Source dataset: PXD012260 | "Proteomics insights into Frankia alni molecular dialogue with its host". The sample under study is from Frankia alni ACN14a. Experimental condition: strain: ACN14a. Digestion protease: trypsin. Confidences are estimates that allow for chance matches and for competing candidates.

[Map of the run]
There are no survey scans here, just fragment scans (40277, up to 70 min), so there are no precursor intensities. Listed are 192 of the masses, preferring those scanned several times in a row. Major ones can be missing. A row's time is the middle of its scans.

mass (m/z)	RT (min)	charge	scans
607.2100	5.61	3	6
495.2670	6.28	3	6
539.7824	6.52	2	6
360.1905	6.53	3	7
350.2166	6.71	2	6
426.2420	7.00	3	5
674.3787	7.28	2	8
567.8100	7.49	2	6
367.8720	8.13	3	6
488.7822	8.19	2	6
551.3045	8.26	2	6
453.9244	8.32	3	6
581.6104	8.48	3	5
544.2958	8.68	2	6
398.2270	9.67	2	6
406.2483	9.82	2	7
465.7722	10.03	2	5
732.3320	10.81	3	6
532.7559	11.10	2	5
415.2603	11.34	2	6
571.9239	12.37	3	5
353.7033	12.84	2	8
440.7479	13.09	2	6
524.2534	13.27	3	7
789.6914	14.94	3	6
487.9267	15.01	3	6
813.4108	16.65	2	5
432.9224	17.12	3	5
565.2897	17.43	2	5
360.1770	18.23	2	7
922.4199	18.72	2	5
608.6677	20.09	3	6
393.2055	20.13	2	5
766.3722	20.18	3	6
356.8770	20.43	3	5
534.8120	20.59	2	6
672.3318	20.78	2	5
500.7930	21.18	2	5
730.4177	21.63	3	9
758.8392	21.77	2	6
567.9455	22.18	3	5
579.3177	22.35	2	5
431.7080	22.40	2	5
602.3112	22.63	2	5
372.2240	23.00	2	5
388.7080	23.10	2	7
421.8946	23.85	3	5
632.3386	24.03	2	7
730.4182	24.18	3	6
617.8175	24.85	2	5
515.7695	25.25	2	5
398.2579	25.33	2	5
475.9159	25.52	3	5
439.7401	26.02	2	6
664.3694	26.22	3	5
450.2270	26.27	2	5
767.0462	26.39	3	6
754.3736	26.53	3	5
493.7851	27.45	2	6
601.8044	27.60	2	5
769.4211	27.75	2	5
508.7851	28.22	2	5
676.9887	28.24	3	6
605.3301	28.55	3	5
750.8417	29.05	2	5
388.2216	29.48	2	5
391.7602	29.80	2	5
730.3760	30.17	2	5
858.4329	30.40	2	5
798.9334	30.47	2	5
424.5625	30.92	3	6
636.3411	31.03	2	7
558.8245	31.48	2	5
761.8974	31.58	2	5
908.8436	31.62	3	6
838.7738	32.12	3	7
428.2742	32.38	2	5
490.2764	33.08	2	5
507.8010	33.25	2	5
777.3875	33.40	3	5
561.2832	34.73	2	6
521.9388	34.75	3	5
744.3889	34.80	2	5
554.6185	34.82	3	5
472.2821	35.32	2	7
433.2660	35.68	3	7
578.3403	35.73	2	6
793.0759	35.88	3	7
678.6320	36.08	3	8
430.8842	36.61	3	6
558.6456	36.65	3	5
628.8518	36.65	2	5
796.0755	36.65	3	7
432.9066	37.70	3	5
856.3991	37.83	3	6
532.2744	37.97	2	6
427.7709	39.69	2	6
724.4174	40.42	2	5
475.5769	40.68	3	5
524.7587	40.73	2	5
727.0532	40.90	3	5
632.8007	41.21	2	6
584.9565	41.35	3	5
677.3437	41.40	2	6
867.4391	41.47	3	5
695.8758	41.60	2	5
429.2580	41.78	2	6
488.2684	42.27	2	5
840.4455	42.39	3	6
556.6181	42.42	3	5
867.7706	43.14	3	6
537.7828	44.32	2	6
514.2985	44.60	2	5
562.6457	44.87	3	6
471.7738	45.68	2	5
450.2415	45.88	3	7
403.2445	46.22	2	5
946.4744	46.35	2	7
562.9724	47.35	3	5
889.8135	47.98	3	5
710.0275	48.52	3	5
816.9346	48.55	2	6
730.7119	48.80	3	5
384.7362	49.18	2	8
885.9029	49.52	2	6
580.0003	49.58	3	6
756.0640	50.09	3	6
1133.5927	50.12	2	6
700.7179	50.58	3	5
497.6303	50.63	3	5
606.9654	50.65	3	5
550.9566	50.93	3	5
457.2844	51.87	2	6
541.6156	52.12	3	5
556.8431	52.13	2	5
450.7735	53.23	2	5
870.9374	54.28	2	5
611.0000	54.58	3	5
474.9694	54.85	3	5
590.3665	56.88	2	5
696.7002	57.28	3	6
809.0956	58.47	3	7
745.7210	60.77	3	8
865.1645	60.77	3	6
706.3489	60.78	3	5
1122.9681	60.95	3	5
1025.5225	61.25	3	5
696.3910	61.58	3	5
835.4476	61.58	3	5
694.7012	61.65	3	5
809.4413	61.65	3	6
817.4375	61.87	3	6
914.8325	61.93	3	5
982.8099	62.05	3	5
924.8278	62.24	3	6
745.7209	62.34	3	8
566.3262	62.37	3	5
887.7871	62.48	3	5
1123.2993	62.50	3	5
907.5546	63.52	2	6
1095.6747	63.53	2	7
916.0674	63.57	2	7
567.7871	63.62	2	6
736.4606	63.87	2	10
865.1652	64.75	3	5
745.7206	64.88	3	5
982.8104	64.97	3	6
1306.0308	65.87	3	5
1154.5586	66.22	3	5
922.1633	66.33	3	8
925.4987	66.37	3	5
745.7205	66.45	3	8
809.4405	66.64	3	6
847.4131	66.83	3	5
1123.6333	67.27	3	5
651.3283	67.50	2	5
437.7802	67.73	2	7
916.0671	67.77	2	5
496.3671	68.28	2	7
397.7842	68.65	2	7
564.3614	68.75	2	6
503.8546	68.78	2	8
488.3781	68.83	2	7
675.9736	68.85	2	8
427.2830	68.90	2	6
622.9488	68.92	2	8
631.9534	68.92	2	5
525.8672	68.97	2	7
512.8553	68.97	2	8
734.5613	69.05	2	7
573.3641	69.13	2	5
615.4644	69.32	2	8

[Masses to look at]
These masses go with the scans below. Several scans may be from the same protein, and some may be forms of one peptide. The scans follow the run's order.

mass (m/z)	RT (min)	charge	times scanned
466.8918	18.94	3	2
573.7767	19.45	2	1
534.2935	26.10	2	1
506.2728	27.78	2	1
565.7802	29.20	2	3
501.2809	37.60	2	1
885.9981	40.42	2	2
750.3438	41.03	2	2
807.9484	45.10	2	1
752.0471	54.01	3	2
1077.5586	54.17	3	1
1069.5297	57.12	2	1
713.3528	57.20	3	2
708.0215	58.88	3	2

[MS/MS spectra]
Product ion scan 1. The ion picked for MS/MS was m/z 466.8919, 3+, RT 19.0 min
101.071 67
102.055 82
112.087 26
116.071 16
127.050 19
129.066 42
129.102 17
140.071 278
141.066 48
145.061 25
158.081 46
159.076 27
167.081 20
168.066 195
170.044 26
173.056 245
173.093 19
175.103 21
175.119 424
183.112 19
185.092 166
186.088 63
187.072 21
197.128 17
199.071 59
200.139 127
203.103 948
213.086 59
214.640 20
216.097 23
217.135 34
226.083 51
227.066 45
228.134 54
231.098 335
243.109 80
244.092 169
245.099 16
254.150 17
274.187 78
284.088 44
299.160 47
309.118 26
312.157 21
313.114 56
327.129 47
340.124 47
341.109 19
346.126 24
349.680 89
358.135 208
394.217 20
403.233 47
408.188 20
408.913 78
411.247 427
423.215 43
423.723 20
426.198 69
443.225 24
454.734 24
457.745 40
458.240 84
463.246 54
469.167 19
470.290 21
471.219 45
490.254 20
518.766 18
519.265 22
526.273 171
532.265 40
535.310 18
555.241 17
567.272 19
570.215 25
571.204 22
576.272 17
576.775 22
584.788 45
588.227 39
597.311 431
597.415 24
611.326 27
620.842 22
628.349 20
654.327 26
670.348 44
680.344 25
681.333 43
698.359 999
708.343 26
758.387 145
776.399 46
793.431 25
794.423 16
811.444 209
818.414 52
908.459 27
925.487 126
Plausible peptides: {"TEDGANITADHVR": 0.99}
From: Aconitate hydratase A (acnA, Q0RP21)
Fragment matches:
101.071,internal GA-CO
102.055,E immonium
112.087,R-NH3 immonium
129.066,internal GA
145.061,internal DG-CO
159.076,internal AD-CO
173.056,internal DG
173.093,internal TA
175.119,y1
186.088,internal AN
187.072,internal AD
200.139,internal NI-CO
203.103,a2
213.086,b2-H2O
228.134,internal NI
231.098,b2
243.109,internal GAN
244.092,internal DGA
274.187,y2
299.160,y5 2+
346.126,b3
349.680,y6 2+
358.135,internal DGAN
394.217,y3-NH3
411.247,y3
454.734,y8-NH3 2+
463.246,y8 2+
490.254,y9-NH3 2+
518.766,y10-NH3 2+
519.265,y10-NH3 2+ isotope
526.273,y4
570.215,b6-H2O
571.204,b6-NH3
576.272,y11-NH3 2+
576.775,y11-NH3 2+ isotope
584.788,y11 2+
588.227,b6
597.311,y5
680.344,y6-H2O
681.333,y6-NH3
698.359,y6
793.431,y7-H2O
794.423,y7-NH3
811.444,y7
908.459,y8-NH3
925.487,y8

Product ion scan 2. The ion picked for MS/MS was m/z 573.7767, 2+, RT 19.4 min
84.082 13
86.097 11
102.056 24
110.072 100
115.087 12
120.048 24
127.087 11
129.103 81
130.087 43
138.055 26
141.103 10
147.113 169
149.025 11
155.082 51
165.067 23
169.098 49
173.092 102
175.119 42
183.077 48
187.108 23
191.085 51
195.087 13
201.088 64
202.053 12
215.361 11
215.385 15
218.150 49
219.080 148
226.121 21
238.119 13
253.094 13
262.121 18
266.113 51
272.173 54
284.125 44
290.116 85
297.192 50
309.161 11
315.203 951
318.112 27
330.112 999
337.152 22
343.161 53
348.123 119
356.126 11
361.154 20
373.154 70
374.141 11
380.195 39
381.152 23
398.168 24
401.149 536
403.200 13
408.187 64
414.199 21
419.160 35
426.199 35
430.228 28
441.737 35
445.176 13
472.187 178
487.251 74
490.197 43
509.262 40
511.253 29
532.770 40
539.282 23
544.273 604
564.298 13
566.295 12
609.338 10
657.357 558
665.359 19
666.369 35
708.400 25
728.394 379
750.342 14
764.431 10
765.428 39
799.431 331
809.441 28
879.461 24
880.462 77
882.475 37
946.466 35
Plausible peptides: {"EAM(+15.99)AALGGDPAK": 0.99}
From: Aconitate hydratase A (acnA, Q0RP21)
Fragment matches:
84.082,K-NH3 immonium
86.097,L/I immonium
102.056,a1
129.103,y1-H2O
130.087,y1-NH3
141.103,internal PA-CO
147.113,y1
169.098,internal PA
173.092,a2
183.077,b2-H2O
191.085,internal AM(+15.99)-CO
201.088,b2
218.150,y2
219.080,internal AM(+15.99)
284.125,b3-CH4SO
290.116,internal AM(+15.99)A
297.192,y3-H2O
315.203,y3
330.112,b3-H2O
343.161,internal LGGD
348.123,b3
361.154,internal AM(+15.99)AA
401.149,b4-H2O
403.200,internal M(+15.99)AAL
419.160,b4
426.199,b5-CH4SO
430.228,y4
472.187,b5-H2O
487.251,y5
490.197,b5
539.282,b6-CH4SO
544.273,y6
657.357,y7
728.394,y8
799.431,y9
946.466,y10

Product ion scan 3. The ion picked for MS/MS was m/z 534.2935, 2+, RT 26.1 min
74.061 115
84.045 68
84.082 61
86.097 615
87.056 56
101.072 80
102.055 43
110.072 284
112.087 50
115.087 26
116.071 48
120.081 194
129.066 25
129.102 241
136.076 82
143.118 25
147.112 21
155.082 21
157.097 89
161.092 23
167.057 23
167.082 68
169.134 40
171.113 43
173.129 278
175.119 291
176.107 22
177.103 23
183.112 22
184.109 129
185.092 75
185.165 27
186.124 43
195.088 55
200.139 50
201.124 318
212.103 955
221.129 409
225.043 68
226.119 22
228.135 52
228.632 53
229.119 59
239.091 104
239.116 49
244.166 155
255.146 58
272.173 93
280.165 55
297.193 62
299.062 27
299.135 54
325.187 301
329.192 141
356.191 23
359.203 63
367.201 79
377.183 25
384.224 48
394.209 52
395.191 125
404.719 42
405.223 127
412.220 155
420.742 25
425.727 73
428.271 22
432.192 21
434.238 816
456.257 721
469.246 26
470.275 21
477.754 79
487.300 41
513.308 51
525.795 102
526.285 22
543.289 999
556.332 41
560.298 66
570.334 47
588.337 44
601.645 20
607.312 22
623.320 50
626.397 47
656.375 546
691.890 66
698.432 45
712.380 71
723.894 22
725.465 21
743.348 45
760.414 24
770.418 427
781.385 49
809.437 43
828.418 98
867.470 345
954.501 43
Plausible peptides: {"ISPNISPSPR": 0.99}
From: Metallo-beta-lactamase domain-containing protein (FRAAL3975, Q0RIQ0)
Fragment matches:
86.097,L/I immonium
87.056,N immonium
112.087,R-NH3 immonium
157.097,internal SP-CO
167.082,internal SP-H2O
173.129,a2
175.119,y1
183.112,b2-H2O
184.109,internal PN-CO
185.092,internal SP
200.139,internal NI-CO
201.124,b2
212.103,internal PN
228.135,internal NI
255.146,y2-NH3
272.173,y2
280.165,b3-H2O
299.135,internal SPN
325.187,internal PNI
359.203,y3
384.224,a4
394.209,b4-H2O
395.191,b4-NH3
412.220,b4
425.727,y8-NH3 2+
434.238,y8 2+
456.257,y4
469.246,y9-NH3 2+
477.754,y9 2+
543.289,y5
656.375,y6
770.418,y7
867.470,y8
954.501,y9

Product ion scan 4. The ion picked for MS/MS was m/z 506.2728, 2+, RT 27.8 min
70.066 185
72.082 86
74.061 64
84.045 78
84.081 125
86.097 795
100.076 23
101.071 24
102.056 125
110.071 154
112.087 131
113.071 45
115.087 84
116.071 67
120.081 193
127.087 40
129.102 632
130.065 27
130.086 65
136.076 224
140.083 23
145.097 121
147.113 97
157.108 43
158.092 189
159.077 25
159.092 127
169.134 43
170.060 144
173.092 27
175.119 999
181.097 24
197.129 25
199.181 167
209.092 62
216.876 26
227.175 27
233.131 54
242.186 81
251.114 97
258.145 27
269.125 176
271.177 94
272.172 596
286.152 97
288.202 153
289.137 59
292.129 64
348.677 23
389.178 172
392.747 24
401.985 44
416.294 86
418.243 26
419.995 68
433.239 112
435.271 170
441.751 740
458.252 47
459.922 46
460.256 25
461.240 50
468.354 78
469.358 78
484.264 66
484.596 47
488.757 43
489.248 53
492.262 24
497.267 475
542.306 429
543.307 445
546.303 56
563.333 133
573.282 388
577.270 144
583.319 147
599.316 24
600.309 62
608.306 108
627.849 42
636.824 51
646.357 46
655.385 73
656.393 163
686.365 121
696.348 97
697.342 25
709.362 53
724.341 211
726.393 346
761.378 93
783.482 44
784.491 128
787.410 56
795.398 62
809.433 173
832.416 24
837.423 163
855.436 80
Plausible peptides: {"ERYQFLR": 0.99}
From: Aconitate hydratase A (acnA, Q0RP21)
Fragment matches:
84.045,E-H2O immonium
86.097,L/I immonium
101.071,Q immonium
102.056,a1
112.087,R-NH3 immonium
120.081,F immonium
136.076,Y immonium
157.108,y1-H2O
158.092,y1-NH3
175.119,y1
269.125,b2-NH3
271.177,y2-NH3
286.152,b2
288.202,y2
289.137,b4 2+
292.129,internal YQ
418.243,y3-NH3
433.239,y6-NH3 2+
435.271,y3
441.751,y6 2+
497.267,precursor-H2O 2+
546.303,y4-NH3
563.333,y4
577.270,b4
696.348,a5
709.362,y5-NH3
724.341,b5
726.393,y5
809.433,a6
837.423,b6
Probably co-isolated: RMVADLADDDLRK (3+), giving y1 147.113, b4 458.252, b5 573.282, b6 686.365, y6 761.378, y7 832.416

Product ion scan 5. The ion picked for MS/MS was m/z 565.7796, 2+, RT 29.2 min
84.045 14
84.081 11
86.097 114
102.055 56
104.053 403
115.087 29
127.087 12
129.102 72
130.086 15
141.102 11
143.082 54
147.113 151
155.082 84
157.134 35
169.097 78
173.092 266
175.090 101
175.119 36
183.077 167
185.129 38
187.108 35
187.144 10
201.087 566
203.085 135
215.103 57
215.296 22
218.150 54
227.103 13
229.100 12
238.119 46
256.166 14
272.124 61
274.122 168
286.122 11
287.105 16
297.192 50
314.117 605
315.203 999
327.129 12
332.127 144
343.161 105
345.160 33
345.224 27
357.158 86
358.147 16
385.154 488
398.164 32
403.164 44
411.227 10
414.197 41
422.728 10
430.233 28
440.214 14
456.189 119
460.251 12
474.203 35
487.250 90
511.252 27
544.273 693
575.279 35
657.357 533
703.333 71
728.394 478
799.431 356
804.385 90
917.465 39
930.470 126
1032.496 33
Against scan 2, this peptide measures about 15.99 Da lighter. Shared peaks include that scan's y2, y3, y4, y5, y6, y7, y8 and y9. Moved by the same mass: scan 2's b3 to 332.127, b4 to 403.164, b5 to 474.203, y10 to 930.470.
Plausible peptides: {"EAMAALGGDPAK": 0.99}
From: Aconitate hydratase A (acnA, Q0RP21)
Fragment matches:
84.045,E-H2O immonium
84.081,K-NH3 immonium
86.097,L/I immonium
102.055,a1
104.053,M immonium
115.087,internal AA-CO
129.102,y1-H2O
130.086,y1-NH3
141.102,internal PA-CO
143.082,internal AA
147.113,y1
157.134,internal AL-CO
169.097,internal PA
173.092,a2
175.090,internal AM-CO
183.077,b2-H2O
185.129,internal AL
201.087,b2
203.085,internal AM
218.150,y2
256.166,internal AAL
274.122,internal AMA
297.192,y3-H2O
314.117,b3-H2O
315.203,y3
327.129,internal GGDP
332.127,b3
343.161,internal LGGD
345.160,internal AMAA
385.154,b4-H2O
403.164,b4
430.233,y4
456.189,b5-H2O
474.203,b5
487.250,y5
544.273,y6
657.357,y7
728.394,y8
799.431,y9
930.470,y10

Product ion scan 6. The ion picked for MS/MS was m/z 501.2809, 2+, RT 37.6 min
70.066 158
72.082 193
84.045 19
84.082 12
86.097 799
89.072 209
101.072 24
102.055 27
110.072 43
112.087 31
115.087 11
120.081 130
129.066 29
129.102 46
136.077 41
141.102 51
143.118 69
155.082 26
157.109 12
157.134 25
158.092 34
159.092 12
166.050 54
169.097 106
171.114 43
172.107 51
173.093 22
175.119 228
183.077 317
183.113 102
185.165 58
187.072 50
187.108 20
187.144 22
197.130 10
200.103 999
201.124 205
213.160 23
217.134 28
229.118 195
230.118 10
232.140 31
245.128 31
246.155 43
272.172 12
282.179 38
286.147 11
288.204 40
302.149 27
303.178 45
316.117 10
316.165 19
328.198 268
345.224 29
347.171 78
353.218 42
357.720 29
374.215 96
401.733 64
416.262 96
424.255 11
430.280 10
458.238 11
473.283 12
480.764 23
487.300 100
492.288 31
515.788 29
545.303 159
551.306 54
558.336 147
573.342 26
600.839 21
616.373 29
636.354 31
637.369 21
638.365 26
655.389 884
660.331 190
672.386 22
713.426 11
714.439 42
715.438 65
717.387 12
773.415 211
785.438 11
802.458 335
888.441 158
Plausible peptides: {"AQFPALAAGR": 0.99}
From: Uncharacterized protein (FRAAL1816, Q0RPR3)
Fragment matches:
70.066,P immonium
84.045,Q-NH3 immonium
86.097,L/I immonium
101.072,Q immonium
112.087,R-NH3 immonium
120.081,F immonium
129.066,internal AG
141.102,internal PA-CO
157.109,y1-H2O
158.092,y1-NH3
169.097,internal PA
172.107,a2
175.119,y1
183.077,b2-NH3
200.103,b2
217.134,internal FP-CO
232.140,y2
245.128,internal FP
282.179,internal PAL
303.178,y3
316.165,internal FPA
328.198,y7 2+
347.171,b3
353.218,internal PALA
374.215,y4
401.733,y8 2+
424.255,internal PALAA
487.300,y5
558.336,y6
638.365,y7-NH3
655.389,y7
785.438,y8-NH3
802.458,y8
Probably co-isolated: IDLDEAVAR (2+), giving b2 229.118, y2 246.155, y3 345.224, y4 416.262, y5 545.303, y6 660.331, y7 773.415, y8 888.441

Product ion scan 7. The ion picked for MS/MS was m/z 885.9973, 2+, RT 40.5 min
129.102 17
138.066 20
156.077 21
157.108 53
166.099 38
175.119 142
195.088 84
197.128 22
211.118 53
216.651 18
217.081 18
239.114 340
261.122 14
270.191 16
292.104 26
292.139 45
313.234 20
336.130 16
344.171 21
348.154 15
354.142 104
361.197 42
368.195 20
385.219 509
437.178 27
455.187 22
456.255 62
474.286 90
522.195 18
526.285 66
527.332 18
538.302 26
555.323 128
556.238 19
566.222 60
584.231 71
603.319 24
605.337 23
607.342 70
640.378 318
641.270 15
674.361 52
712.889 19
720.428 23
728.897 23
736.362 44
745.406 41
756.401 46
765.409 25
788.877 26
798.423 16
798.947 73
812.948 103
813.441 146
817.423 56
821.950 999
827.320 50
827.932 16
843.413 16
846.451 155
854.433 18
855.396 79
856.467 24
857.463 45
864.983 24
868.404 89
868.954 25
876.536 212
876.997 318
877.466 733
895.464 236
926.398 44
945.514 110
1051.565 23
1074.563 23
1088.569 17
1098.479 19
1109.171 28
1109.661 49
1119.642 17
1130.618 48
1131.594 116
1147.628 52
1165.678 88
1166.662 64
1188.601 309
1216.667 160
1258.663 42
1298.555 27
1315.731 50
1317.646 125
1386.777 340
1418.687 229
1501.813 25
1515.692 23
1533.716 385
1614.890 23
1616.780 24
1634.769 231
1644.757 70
Plausible peptides: {"RLDAVPGADRLPYSLK": 0.99}
From: Aconitate hydratase A (acnA, Q0RP21)
Fragment matches:
129.102,y1-H2O
270.191,b2
348.154,internal PYS
368.195,b3-NH3
385.219,b3
456.255,b4
526.285,b10 2+
527.332,a5
538.302,b5-NH3
555.323,b5
607.342,y5
712.889,b13 2+
720.428,y6
756.401,b14 2+
798.947,y15-H2O 2+
812.948,b15 2+
876.536,y7
876.997,precursor-H2O 2+
877.466,b9-H2O
895.464,b9
1051.565,b10
1147.628,b11-NH3
1216.667,y11
1315.731,y12
1386.777,y13
1501.813,y14
1614.890,y15
Probably co-isolated: HTDTEGGEVTAAELWR (2+), giving y1 175.119, b2 239.114, b3 354.142, y2 361.197, b4 455.187, b5 584.231, y5 674.361, b8 827.320, y7 846.451, y8 945.514, y9 1074.563, y11 1188.601, b13 1298.555, y12 1317.646, y13 1418.687, y14 1533.716, y15 1634.769

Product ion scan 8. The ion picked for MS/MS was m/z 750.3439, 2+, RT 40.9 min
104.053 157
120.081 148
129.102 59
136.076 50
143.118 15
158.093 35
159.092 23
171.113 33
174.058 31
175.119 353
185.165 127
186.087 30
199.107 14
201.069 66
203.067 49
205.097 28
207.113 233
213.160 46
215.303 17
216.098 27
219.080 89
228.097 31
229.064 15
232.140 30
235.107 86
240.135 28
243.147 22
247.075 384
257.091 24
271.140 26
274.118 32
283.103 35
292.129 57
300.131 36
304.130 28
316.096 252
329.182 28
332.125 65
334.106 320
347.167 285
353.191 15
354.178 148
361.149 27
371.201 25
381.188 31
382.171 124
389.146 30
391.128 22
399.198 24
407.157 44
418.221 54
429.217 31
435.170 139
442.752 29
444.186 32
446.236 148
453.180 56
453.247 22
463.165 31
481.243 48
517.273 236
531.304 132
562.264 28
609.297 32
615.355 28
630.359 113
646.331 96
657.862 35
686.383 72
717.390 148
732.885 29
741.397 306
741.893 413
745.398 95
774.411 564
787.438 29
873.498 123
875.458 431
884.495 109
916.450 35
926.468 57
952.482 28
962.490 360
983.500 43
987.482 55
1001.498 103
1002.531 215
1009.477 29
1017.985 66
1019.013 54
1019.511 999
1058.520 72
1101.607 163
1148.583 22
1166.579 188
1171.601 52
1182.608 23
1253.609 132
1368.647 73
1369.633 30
Plausible peptides: {"MDSFGSTGSLAVGDR": 0.99}
From: Aconitate hydratase A (acnA, Q0RP21)
Fragment matches:
104.053,M immonium
120.081,F immonium
143.118,internal AV-CO
158.093,y1-NH3
171.113,internal AV
175.119,y1
203.067,internal DS
205.097,internal FG
207.113,internal SF-CO
219.080,a2
229.064,b2-H2O
235.107,internal SF
247.075,b2
274.118,internal SFG-H2O
292.129,internal SFG
316.096,b3-H2O
329.182,internal GSLA
334.106,b3
347.167,y3
407.157,internal DSFG
446.236,y4
463.165,b4-H2O
517.273,y5
630.359,y6
717.390,y7
774.411,y8
875.458,y9
962.490,y10
1001.498,y11-H2O
1019.511,y11
1166.579,y12
1253.609,y13
1368.647,y14

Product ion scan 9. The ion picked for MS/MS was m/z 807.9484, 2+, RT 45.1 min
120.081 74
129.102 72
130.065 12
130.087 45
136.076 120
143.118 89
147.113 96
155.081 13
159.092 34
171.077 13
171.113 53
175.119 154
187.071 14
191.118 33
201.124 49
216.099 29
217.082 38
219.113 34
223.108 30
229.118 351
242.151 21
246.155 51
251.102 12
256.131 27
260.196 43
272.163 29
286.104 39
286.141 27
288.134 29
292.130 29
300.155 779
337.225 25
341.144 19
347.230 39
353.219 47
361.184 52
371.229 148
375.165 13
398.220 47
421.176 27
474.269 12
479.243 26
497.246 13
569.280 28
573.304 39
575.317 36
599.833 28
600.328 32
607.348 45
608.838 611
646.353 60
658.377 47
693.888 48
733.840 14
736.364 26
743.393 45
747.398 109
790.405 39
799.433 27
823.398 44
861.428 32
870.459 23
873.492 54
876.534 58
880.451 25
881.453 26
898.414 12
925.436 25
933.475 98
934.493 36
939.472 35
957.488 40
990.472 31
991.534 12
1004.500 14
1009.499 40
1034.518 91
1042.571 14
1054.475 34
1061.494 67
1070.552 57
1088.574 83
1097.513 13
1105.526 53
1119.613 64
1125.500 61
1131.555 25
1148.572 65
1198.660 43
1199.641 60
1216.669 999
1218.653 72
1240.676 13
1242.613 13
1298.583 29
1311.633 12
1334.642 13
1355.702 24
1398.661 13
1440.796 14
Relative to scan 7, the neutral mass is about 156.10 Da lighter. Shared peaks include that scan's y5, y7 and y11. Moved by the same mass: that scan's b3 to 229.118 (b2 here), b4 to 300.155 (b3 here).
Plausible peptides: {"LDAVPGADRLPYSLK": 0.99}
From: Aconitate hydratase A (acnA, Q0RP21)
Fragment matches:
129.102,y1-H2O
130.087,y1-NH3
136.076,Y immonium
143.118,internal AV-CO
147.113,y1
155.081,internal PG
171.113,internal AV
187.071,internal DA
201.124,a2
223.108,internal YS-CO
229.118,b2
251.102,internal YS
260.196,y2
272.163,a3
286.141,internal DAV
300.155,b3
341.144,internal PGAD
347.230,y3
497.246,internal PGADR
599.833,y11-H2O 2+
600.328,y11-NH3 2+
607.348,y5
608.838,y11 2+
658.377,y12 2+
693.888,y13 2+
799.433,precursor-NH3 2+
876.534,y7
991.534,b10-NH3
1088.574,b11-NH3
1119.613,y10
1198.660,y11-H2O
1199.641,y11-NH3
1216.669,y11
1355.702,b13

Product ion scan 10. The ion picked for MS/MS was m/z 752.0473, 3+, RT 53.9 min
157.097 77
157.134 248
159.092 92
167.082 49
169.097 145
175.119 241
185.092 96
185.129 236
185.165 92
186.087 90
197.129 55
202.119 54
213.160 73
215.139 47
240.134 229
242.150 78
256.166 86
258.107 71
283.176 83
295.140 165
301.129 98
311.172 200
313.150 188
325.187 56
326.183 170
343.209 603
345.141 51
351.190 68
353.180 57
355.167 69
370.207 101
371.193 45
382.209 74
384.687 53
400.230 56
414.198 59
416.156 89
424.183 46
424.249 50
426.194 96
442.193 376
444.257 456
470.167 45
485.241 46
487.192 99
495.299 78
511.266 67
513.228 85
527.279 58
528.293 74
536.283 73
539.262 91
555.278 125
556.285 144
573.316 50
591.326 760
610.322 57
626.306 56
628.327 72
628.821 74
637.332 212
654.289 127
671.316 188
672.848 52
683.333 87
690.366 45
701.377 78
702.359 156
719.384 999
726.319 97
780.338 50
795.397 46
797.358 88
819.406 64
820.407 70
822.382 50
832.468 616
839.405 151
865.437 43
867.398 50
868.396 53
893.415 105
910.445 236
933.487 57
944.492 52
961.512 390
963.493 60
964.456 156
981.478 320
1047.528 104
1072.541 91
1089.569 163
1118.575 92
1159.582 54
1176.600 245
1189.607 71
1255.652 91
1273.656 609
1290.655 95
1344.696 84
Plausible peptides: {"ALANWDPAAAPSQEIQFTPAR": 0.99}
From: Aconitate hydratase A (acnA, Q0RP21)
Fragment matches:
157.097,internal PS-CO
157.134,a2
159.092,W immonium
167.082,internal PS-H2O
169.097,internal PA
175.119,y1
185.092,internal PS
185.129,b2
186.087,internal AN
240.134,internal PAA
242.150,internal IQ
256.166,b3
258.107,internal QE
295.140,internal PSQ-H2O
301.129,internal NW
311.172,internal PAAA
313.150,internal PSQ
326.183,y3-NH3
343.209,y3
345.141,internal SQE
351.190,y6-H2O 2+
353.180,b4-NH3
370.207,b4
371.193,internal QEI
416.156,internal NWD
442.193,internal PSQE
444.257,y4
487.192,internal ANWD
528.293,a5
536.283,y9-H2O 2+
539.262,b5-NH3
555.278,internal PSQEI
556.285,b5
573.316,y5-H2O
591.326,y5
628.327,y11-H2O 2+
628.821,y11-NH3 2+
637.332,y11 2+
654.289,b6-NH3
671.316,b6
672.848,y12 2+
683.333,internal PSQEIQ
701.377,y6-H2O
702.359,y6-NH3
719.384,y6
822.382,b8-NH3
832.468,y7
839.405,b8
893.415,b9-NH3
910.445,b9
944.492,y8-NH3
961.512,y8
964.456,b10-NH3
981.478,b10
1072.541,y9-NH3
1089.569,y9
1159.582,y10-NH3
1176.600,y10
1255.652,y11-H2O
1273.656,y11
1344.696,y12

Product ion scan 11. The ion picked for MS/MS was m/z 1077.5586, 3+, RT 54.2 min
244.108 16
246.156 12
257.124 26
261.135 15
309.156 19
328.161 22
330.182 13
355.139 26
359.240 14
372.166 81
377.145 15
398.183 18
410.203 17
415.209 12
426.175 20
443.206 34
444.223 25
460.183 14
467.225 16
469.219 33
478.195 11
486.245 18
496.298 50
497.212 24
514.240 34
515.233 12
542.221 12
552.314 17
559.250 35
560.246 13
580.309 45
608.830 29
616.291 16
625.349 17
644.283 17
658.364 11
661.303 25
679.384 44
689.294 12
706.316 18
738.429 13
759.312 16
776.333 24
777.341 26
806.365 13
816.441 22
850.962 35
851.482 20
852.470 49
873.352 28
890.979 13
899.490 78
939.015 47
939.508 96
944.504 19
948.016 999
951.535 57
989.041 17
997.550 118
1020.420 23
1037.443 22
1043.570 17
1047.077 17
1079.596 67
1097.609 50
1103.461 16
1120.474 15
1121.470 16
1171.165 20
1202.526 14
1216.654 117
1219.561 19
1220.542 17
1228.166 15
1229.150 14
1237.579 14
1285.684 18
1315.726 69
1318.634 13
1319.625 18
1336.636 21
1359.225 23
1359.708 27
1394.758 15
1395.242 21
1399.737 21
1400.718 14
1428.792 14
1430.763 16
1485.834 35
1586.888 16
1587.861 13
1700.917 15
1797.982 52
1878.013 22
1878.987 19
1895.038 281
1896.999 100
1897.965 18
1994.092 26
Plausible peptides: {"WGQAAFDNFTVVPPNTGIVHQVNLEHLAR": 0.99}
From: Aconitate hydratase A (acnA, Q0RP21)
Fragment matches:
244.108,b2
246.156,y2
257.124,internal GQA
309.156,internal PPN
328.161,internal GQAA
355.139,b3-NH3
359.240,y3
372.166,b3
377.145,internal FDN
410.203,internal PPNT
415.209,a4
426.175,b4-NH3
443.206,b4
467.225,internal PPNTG
478.195,internal DNFT
486.245,a5
496.298,y4
497.212,b5-NH3
514.240,b5
580.309,internal PPNTGI
608.830,y10 2+
625.349,y5
644.283,b6-NH3
658.364,y11 2+
661.303,b6
738.429,y6
759.312,b7-NH3
776.333,b7
850.962,y15 2+
852.470,y7
873.352,b8-NH3
890.979,y16-NH3 2+
899.490,y16 2+
939.015,y17-H2O 2+
939.508,y17-NH3 2+
948.016,y17 2+
951.535,y8
989.041,y18-NH3 2+
997.550,y18 2+
1020.420,b9-NH3
1037.443,b9
1047.077,y19 2+
1079.596,y9
1097.609,y20 2+
1120.474,b10-H2O
1121.470,b10-NH3
1216.654,y10
1219.561,b11-H2O
1220.542,b11-NH3
1228.166,y22 2+
1237.579,b11
1285.684,y23 2+
1315.726,y11
1318.634,b12-H2O
1319.625,b12-NH3
1336.636,b12
1359.225,y24 2+
1428.792,y12
1485.834,y13
1586.888,y14
1700.917,y15
1797.982,y16
1878.013,y17-NH3
1895.038,y17
1994.092,y18

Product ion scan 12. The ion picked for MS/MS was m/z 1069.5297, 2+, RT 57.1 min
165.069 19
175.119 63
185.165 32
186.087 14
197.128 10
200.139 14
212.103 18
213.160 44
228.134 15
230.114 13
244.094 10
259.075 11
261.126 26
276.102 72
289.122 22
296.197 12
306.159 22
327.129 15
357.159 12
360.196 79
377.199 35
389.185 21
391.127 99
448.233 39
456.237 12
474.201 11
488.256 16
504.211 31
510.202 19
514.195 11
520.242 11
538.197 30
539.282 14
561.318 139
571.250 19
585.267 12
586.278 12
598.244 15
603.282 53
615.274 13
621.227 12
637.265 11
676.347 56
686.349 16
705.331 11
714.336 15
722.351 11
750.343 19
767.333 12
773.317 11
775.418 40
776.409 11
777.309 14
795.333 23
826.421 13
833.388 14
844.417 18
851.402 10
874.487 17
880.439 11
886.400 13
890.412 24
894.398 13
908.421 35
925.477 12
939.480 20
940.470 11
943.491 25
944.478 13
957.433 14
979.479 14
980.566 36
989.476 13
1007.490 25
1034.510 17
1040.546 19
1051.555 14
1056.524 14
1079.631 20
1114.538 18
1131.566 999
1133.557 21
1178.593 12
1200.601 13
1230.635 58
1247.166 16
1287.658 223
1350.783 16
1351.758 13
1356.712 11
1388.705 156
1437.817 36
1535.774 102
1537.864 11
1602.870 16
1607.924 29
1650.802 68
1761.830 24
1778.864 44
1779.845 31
Plausible peptides: {"VIM(+15.99)QDFTGVPC(+57.02)VVDLAAMR": 0.99}
From: Aconitate hydratase A (acnA, Q0RP21)
Fragment matches:
175.119,y1
185.165,a2
197.128,internal VP
213.160,b2
244.094,internal QD
261.126,internal IM(+15.99)
276.102,internal M(+15.99)Q
296.197,b3-CH4SO
306.159,y2
357.159,internal VPC(+57.02)
360.196,b3
377.199,y3
389.185,internal IM(+15.99)Q
391.127,internal M(+15.99)QD
448.233,y4
474.201,internal C(+57.02)VVD
488.256,b4
504.211,internal IM(+15.99)QD
538.197,internal M(+15.99)QDF
539.282,b5-CH4SO
561.318,y5
585.267,b5-H2O
603.282,b5
676.347,y6
686.349,y13-NH3 2+
722.351,a6
750.343,b6
775.418,y7
833.388,b7-H2O
844.417,b8-CH4SO
851.402,b7
874.487,y8
890.412,b8-H2O
908.421,b8
943.491,b9-CH4SO
989.476,b9-H2O
1007.490,b9
1034.510,y9
1040.546,b10-CH4SO
1114.538,y10-NH3
1131.566,y10
1230.635,y11
1287.658,y12
1388.705,y13
1535.774,y14
1650.802,y15
1778.864,y16
Probably co-isolated: NAETGAAVPMTAEDQIAVSGTLVGGAVASIHLR (3+), giving b2 186.087, b7 615.274, y10 980.566, y11 1079.631, y14 1350.783, y15 1437.817, y17 1607.924

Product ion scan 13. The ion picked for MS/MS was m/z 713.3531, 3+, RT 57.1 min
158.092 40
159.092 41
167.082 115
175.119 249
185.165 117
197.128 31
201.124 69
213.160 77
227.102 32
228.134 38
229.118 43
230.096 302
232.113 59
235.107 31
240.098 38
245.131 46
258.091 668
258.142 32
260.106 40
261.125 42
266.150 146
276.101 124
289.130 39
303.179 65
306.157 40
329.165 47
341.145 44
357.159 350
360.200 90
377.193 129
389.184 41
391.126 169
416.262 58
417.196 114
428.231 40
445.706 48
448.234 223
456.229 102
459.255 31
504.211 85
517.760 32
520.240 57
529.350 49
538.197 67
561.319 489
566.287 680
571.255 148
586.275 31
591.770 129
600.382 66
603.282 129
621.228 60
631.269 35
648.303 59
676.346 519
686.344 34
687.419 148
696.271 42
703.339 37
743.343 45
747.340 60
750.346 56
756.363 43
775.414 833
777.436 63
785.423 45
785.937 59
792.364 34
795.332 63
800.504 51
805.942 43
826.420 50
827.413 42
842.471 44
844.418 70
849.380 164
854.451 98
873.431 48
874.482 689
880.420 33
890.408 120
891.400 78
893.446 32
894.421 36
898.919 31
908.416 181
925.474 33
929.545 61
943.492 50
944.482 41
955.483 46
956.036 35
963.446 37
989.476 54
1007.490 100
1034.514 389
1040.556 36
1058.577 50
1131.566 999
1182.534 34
The same neutral mass as scan 12, in a different charge state and at about the same time. Recurring here: that scan's y3, y4, y5, y6, y7, y8, y9 and y10.
Plausible peptides: {"VIM(+15.99)QDFTGVPC(+57.02)VVDLAAMR": 0.99}
From: Aconitate hydratase A (acnA, Q0RP21)
Fragment matches:
158.092,y1-NH3
175.119,y1
185.165,a2
197.128,internal VP
201.124,internal DL-CO
213.160,b2
229.118,internal DL
230.096,internal PC(+57.02)-CO
232.113,internal C(+57.02)V-CO
258.091,internal PC(+57.02)
260.106,internal C(+57.02)V
261.125,internal IM(+15.99)
276.101,internal M(+15.99)Q
289.130,y2-NH3
306.157,y2
357.159,internal VPC(+57.02)
377.193,y3
389.184,internal IM(+15.99)Q
391.126,internal M(+15.99)QD
448.234,y4
456.229,internal VPC(+57.02)V
504.211,internal IM(+15.99)QD
517.760,y9 2+
538.197,internal M(+15.99)QDF
561.319,y5
566.287,y10 2+
571.255,internal PC(+57.02)VVD
603.282,b5
676.346,y6
686.344,y13-NH3 2+
750.346,b6
775.414,y7
844.418,b8-CH4SO
874.482,y8
880.420,a8
890.408,b8-H2O
891.400,b8-NH3
908.416,b8
943.492,b9-CH4SO
963.446,y17 2+
989.476,b9-H2O
1007.490,b9
1034.514,y9
1131.566,y10

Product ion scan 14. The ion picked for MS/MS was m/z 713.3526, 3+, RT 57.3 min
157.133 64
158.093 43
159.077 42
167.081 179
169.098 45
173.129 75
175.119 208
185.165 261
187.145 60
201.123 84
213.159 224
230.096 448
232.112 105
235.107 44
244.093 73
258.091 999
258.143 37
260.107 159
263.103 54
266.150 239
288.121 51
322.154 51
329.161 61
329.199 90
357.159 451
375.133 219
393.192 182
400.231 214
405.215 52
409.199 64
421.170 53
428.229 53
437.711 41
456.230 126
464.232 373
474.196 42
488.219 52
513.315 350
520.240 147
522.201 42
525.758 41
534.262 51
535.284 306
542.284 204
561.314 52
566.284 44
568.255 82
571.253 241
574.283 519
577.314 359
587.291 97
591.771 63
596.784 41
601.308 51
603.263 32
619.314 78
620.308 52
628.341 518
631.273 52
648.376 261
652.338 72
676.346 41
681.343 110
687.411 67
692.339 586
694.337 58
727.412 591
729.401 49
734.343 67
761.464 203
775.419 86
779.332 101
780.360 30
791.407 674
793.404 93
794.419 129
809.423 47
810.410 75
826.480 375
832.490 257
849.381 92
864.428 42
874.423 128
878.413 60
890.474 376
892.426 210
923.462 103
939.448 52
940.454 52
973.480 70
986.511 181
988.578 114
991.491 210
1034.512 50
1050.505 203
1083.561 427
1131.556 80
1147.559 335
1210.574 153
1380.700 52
Plausible peptides: {"VIMQDFTGVPC(+57.02)VVDLAAM(+15.99)R": 0.99}
From: Aconitate hydratase A (acnA, Q0RP21)
Fragment matches:
158.093,y1-NH3
175.119,y1
185.165,a2
213.159,b2
258.143,internal TGV
322.154,y2
357.159,internal VPC(+57.02)
375.133,internal MQD
393.192,y3
400.231,y4-CH4SO
405.215,internal FTGV
421.170,internal DFTG
456.230,internal VPC(+57.02)V
464.232,y4
488.219,internal IMQD
513.315,y5-CH4SO
522.201,internal MQDF
525.758,y9 2+
542.284,y10-CH4SO 2+
571.253,internal PC(+57.02)VVD
574.283,y10 2+
577.314,y5
587.291,b5
628.341,y6-CH4SO
692.339,y6
694.337,y13-NH3 2+
727.412,y7-CH4SO
791.407,y7
826.480,y8-CH4SO
864.428,a8
890.474,y8
892.426,b8
973.480,b9-H2O
986.511,y9-CH4SO
991.491,b9
1050.505,y9
1083.561,y10-CH4SO
1147.559,y10

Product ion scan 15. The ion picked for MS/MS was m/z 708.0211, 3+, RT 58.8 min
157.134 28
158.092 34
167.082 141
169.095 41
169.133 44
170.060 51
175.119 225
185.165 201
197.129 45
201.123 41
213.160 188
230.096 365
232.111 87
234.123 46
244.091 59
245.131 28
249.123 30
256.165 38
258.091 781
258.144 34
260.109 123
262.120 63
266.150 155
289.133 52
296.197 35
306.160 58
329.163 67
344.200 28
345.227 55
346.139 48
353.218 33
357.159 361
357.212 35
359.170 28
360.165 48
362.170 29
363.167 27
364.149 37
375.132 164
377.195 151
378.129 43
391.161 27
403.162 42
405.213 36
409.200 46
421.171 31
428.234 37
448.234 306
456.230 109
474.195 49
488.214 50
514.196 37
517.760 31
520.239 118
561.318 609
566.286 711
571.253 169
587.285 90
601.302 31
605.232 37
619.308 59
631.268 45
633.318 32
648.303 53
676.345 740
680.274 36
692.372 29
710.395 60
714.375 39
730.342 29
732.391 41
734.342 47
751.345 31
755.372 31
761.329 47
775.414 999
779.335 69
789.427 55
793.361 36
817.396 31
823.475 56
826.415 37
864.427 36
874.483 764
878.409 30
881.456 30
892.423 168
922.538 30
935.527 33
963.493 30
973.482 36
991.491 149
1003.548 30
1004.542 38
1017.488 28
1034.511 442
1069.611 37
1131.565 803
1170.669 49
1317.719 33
Relative to scan 14, the neutral mass is about 15.99 Da lighter. Recurring here: that scan's b2, b5, b8, b9 and y1. Moved by the same mass: that scan's y2 to 306.160, y3 to 377.195, y4 to 448.234, y5 to 561.318, y6 to 676.345.
Plausible peptides: {"VIMQDFTGVPC(+57.02)VVDLAAMR": 0.99}
From: Aconitate hydratase A (acnA, Q0RP21)
Fragment matches:
158.092,y1-NH3
169.133,internal VP-CO
175.119,y1
185.165,a2
197.129,internal VP
213.160,b2
230.096,internal PC(+57.02)-CO
232.111,internal MQ-CO
244.091,internal QD
245.131,internal IM
249.123,internal FT
256.165,internal LAA
258.091,internal PC(+57.02)
258.144,internal TGV
260.109,internal MQ
289.133,y2-NH3
306.160,y2
344.200,b3
346.139,internal DFT-H2O
357.159,internal VPC(+57.02)
364.149,internal DFT
375.132,internal MQD
377.195,y3
391.161,internal QDF
405.213,internal FTGV
421.171,internal DFTG
448.234,y4
456.230,internal VPC(+57.02)V
488.214,internal IMQD
517.760,y9 2+
561.318,y5
566.286,y10 2+
571.253,internal PC(+57.02)VVD
587.285,b5
676.345,y6
775.414,y7
817.396,b7-H2O
864.427,a8
874.483,y8
892.423,b8
963.493,a9
973.482,b9-H2O
991.491,b9
1017.488,y9-NH3
1034.511,y9
1131.565,y10

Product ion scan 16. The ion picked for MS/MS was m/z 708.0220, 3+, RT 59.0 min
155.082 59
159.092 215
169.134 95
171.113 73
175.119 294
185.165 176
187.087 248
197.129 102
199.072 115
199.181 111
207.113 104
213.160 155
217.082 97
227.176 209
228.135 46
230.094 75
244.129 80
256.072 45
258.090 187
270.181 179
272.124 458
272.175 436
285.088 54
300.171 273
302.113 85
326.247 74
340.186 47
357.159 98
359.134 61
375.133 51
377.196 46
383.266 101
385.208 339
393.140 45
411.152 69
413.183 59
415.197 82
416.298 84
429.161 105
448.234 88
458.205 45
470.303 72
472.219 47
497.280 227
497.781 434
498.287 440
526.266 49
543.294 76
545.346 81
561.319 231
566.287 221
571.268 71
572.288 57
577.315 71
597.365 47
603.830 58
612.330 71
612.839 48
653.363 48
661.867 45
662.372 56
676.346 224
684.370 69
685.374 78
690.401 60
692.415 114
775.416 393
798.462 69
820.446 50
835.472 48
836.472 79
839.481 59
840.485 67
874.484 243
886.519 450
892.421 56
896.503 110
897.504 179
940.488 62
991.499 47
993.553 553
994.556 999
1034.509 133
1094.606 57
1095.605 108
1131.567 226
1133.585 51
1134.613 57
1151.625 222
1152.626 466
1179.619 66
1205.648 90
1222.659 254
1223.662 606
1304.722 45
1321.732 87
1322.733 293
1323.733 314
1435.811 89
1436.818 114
The same precursor as scan 15 and at about the same time. Recurring here: scan 15's y4, y5, y6, y7, y8, y9, y10 and y10 2+.
Plausible peptides: {"VIMQDFTGVPC(+57.02)VVDLAAMR": 0.99}
From: Aconitate hydratase A (acnA, Q0RP21)
Fragment matches:
175.119,y1
185.165,a2
213.160,b2
377.196,y3
448.234,y4
561.319,y5
566.287,y10 2+
676.346,y6
775.416,y7
874.484,y8
892.421,b8
991.499,b9
1034.509,y9
1131.567,y10
Probably co-isolated: LWDGVLLVAGTPGFFELKR (3+), giving b2 300.171, b3 415.197, y3 416.298, b4 472.219, b6 684.370, y5 692.415, y6 839.481, y7 896.503, y8 993.553, y9 1094.606, y10 1151.625, y11 1222.659, y12 1321.732

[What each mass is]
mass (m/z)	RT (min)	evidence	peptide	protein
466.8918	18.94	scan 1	TEDGANITADHVR	acnA
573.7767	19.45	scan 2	EAM(+15.99)AALGGDPAK	acnA
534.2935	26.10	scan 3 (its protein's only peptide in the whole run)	ISPNISPSPR	Metallo-beta-lactamase domain-containing protein (Q0RIQ0) (rests on one peptide)
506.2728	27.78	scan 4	ERYQFLR	acnA
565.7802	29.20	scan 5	EAMAALGGDPAK	acnA
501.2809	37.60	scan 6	AQFPALAAGR	Uncharacterized protein (Q0RPR3)
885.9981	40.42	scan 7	RLDAVPGADRLPYSLK	acnA
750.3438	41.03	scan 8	MDSFGSTGSLAVGDR	acnA
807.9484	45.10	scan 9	LDAVPGADRLPYSLK	acnA
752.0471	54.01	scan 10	ALANWDPAAAPSQEIQFTPAR	acnA
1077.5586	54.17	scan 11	WGQAAFDNFTVVPPNTGIVHQVNLEHLAR	acnA
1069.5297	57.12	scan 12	VIM(+15.99)QDFTGVPC(+57.02)VVDLAAMR	acnA
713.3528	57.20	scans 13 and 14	VIMQDFTGVPC(+57.02)VVDLAAM(+15.99)R	acnA
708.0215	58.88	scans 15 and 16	VIMQDFTGVPC(+57.02)VVDLAAMR	acnA

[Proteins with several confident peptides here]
- Scans 1, 2, 4, 5, 7, 8, 9, 10, 11, 12, 13, 14, 15 and 16: 9 peptides of Aconitate hydratase A (acnA, Q0RP21). These scans cover residues 1-15, 21-36, 45-109 and 148-183 of its 927 residues.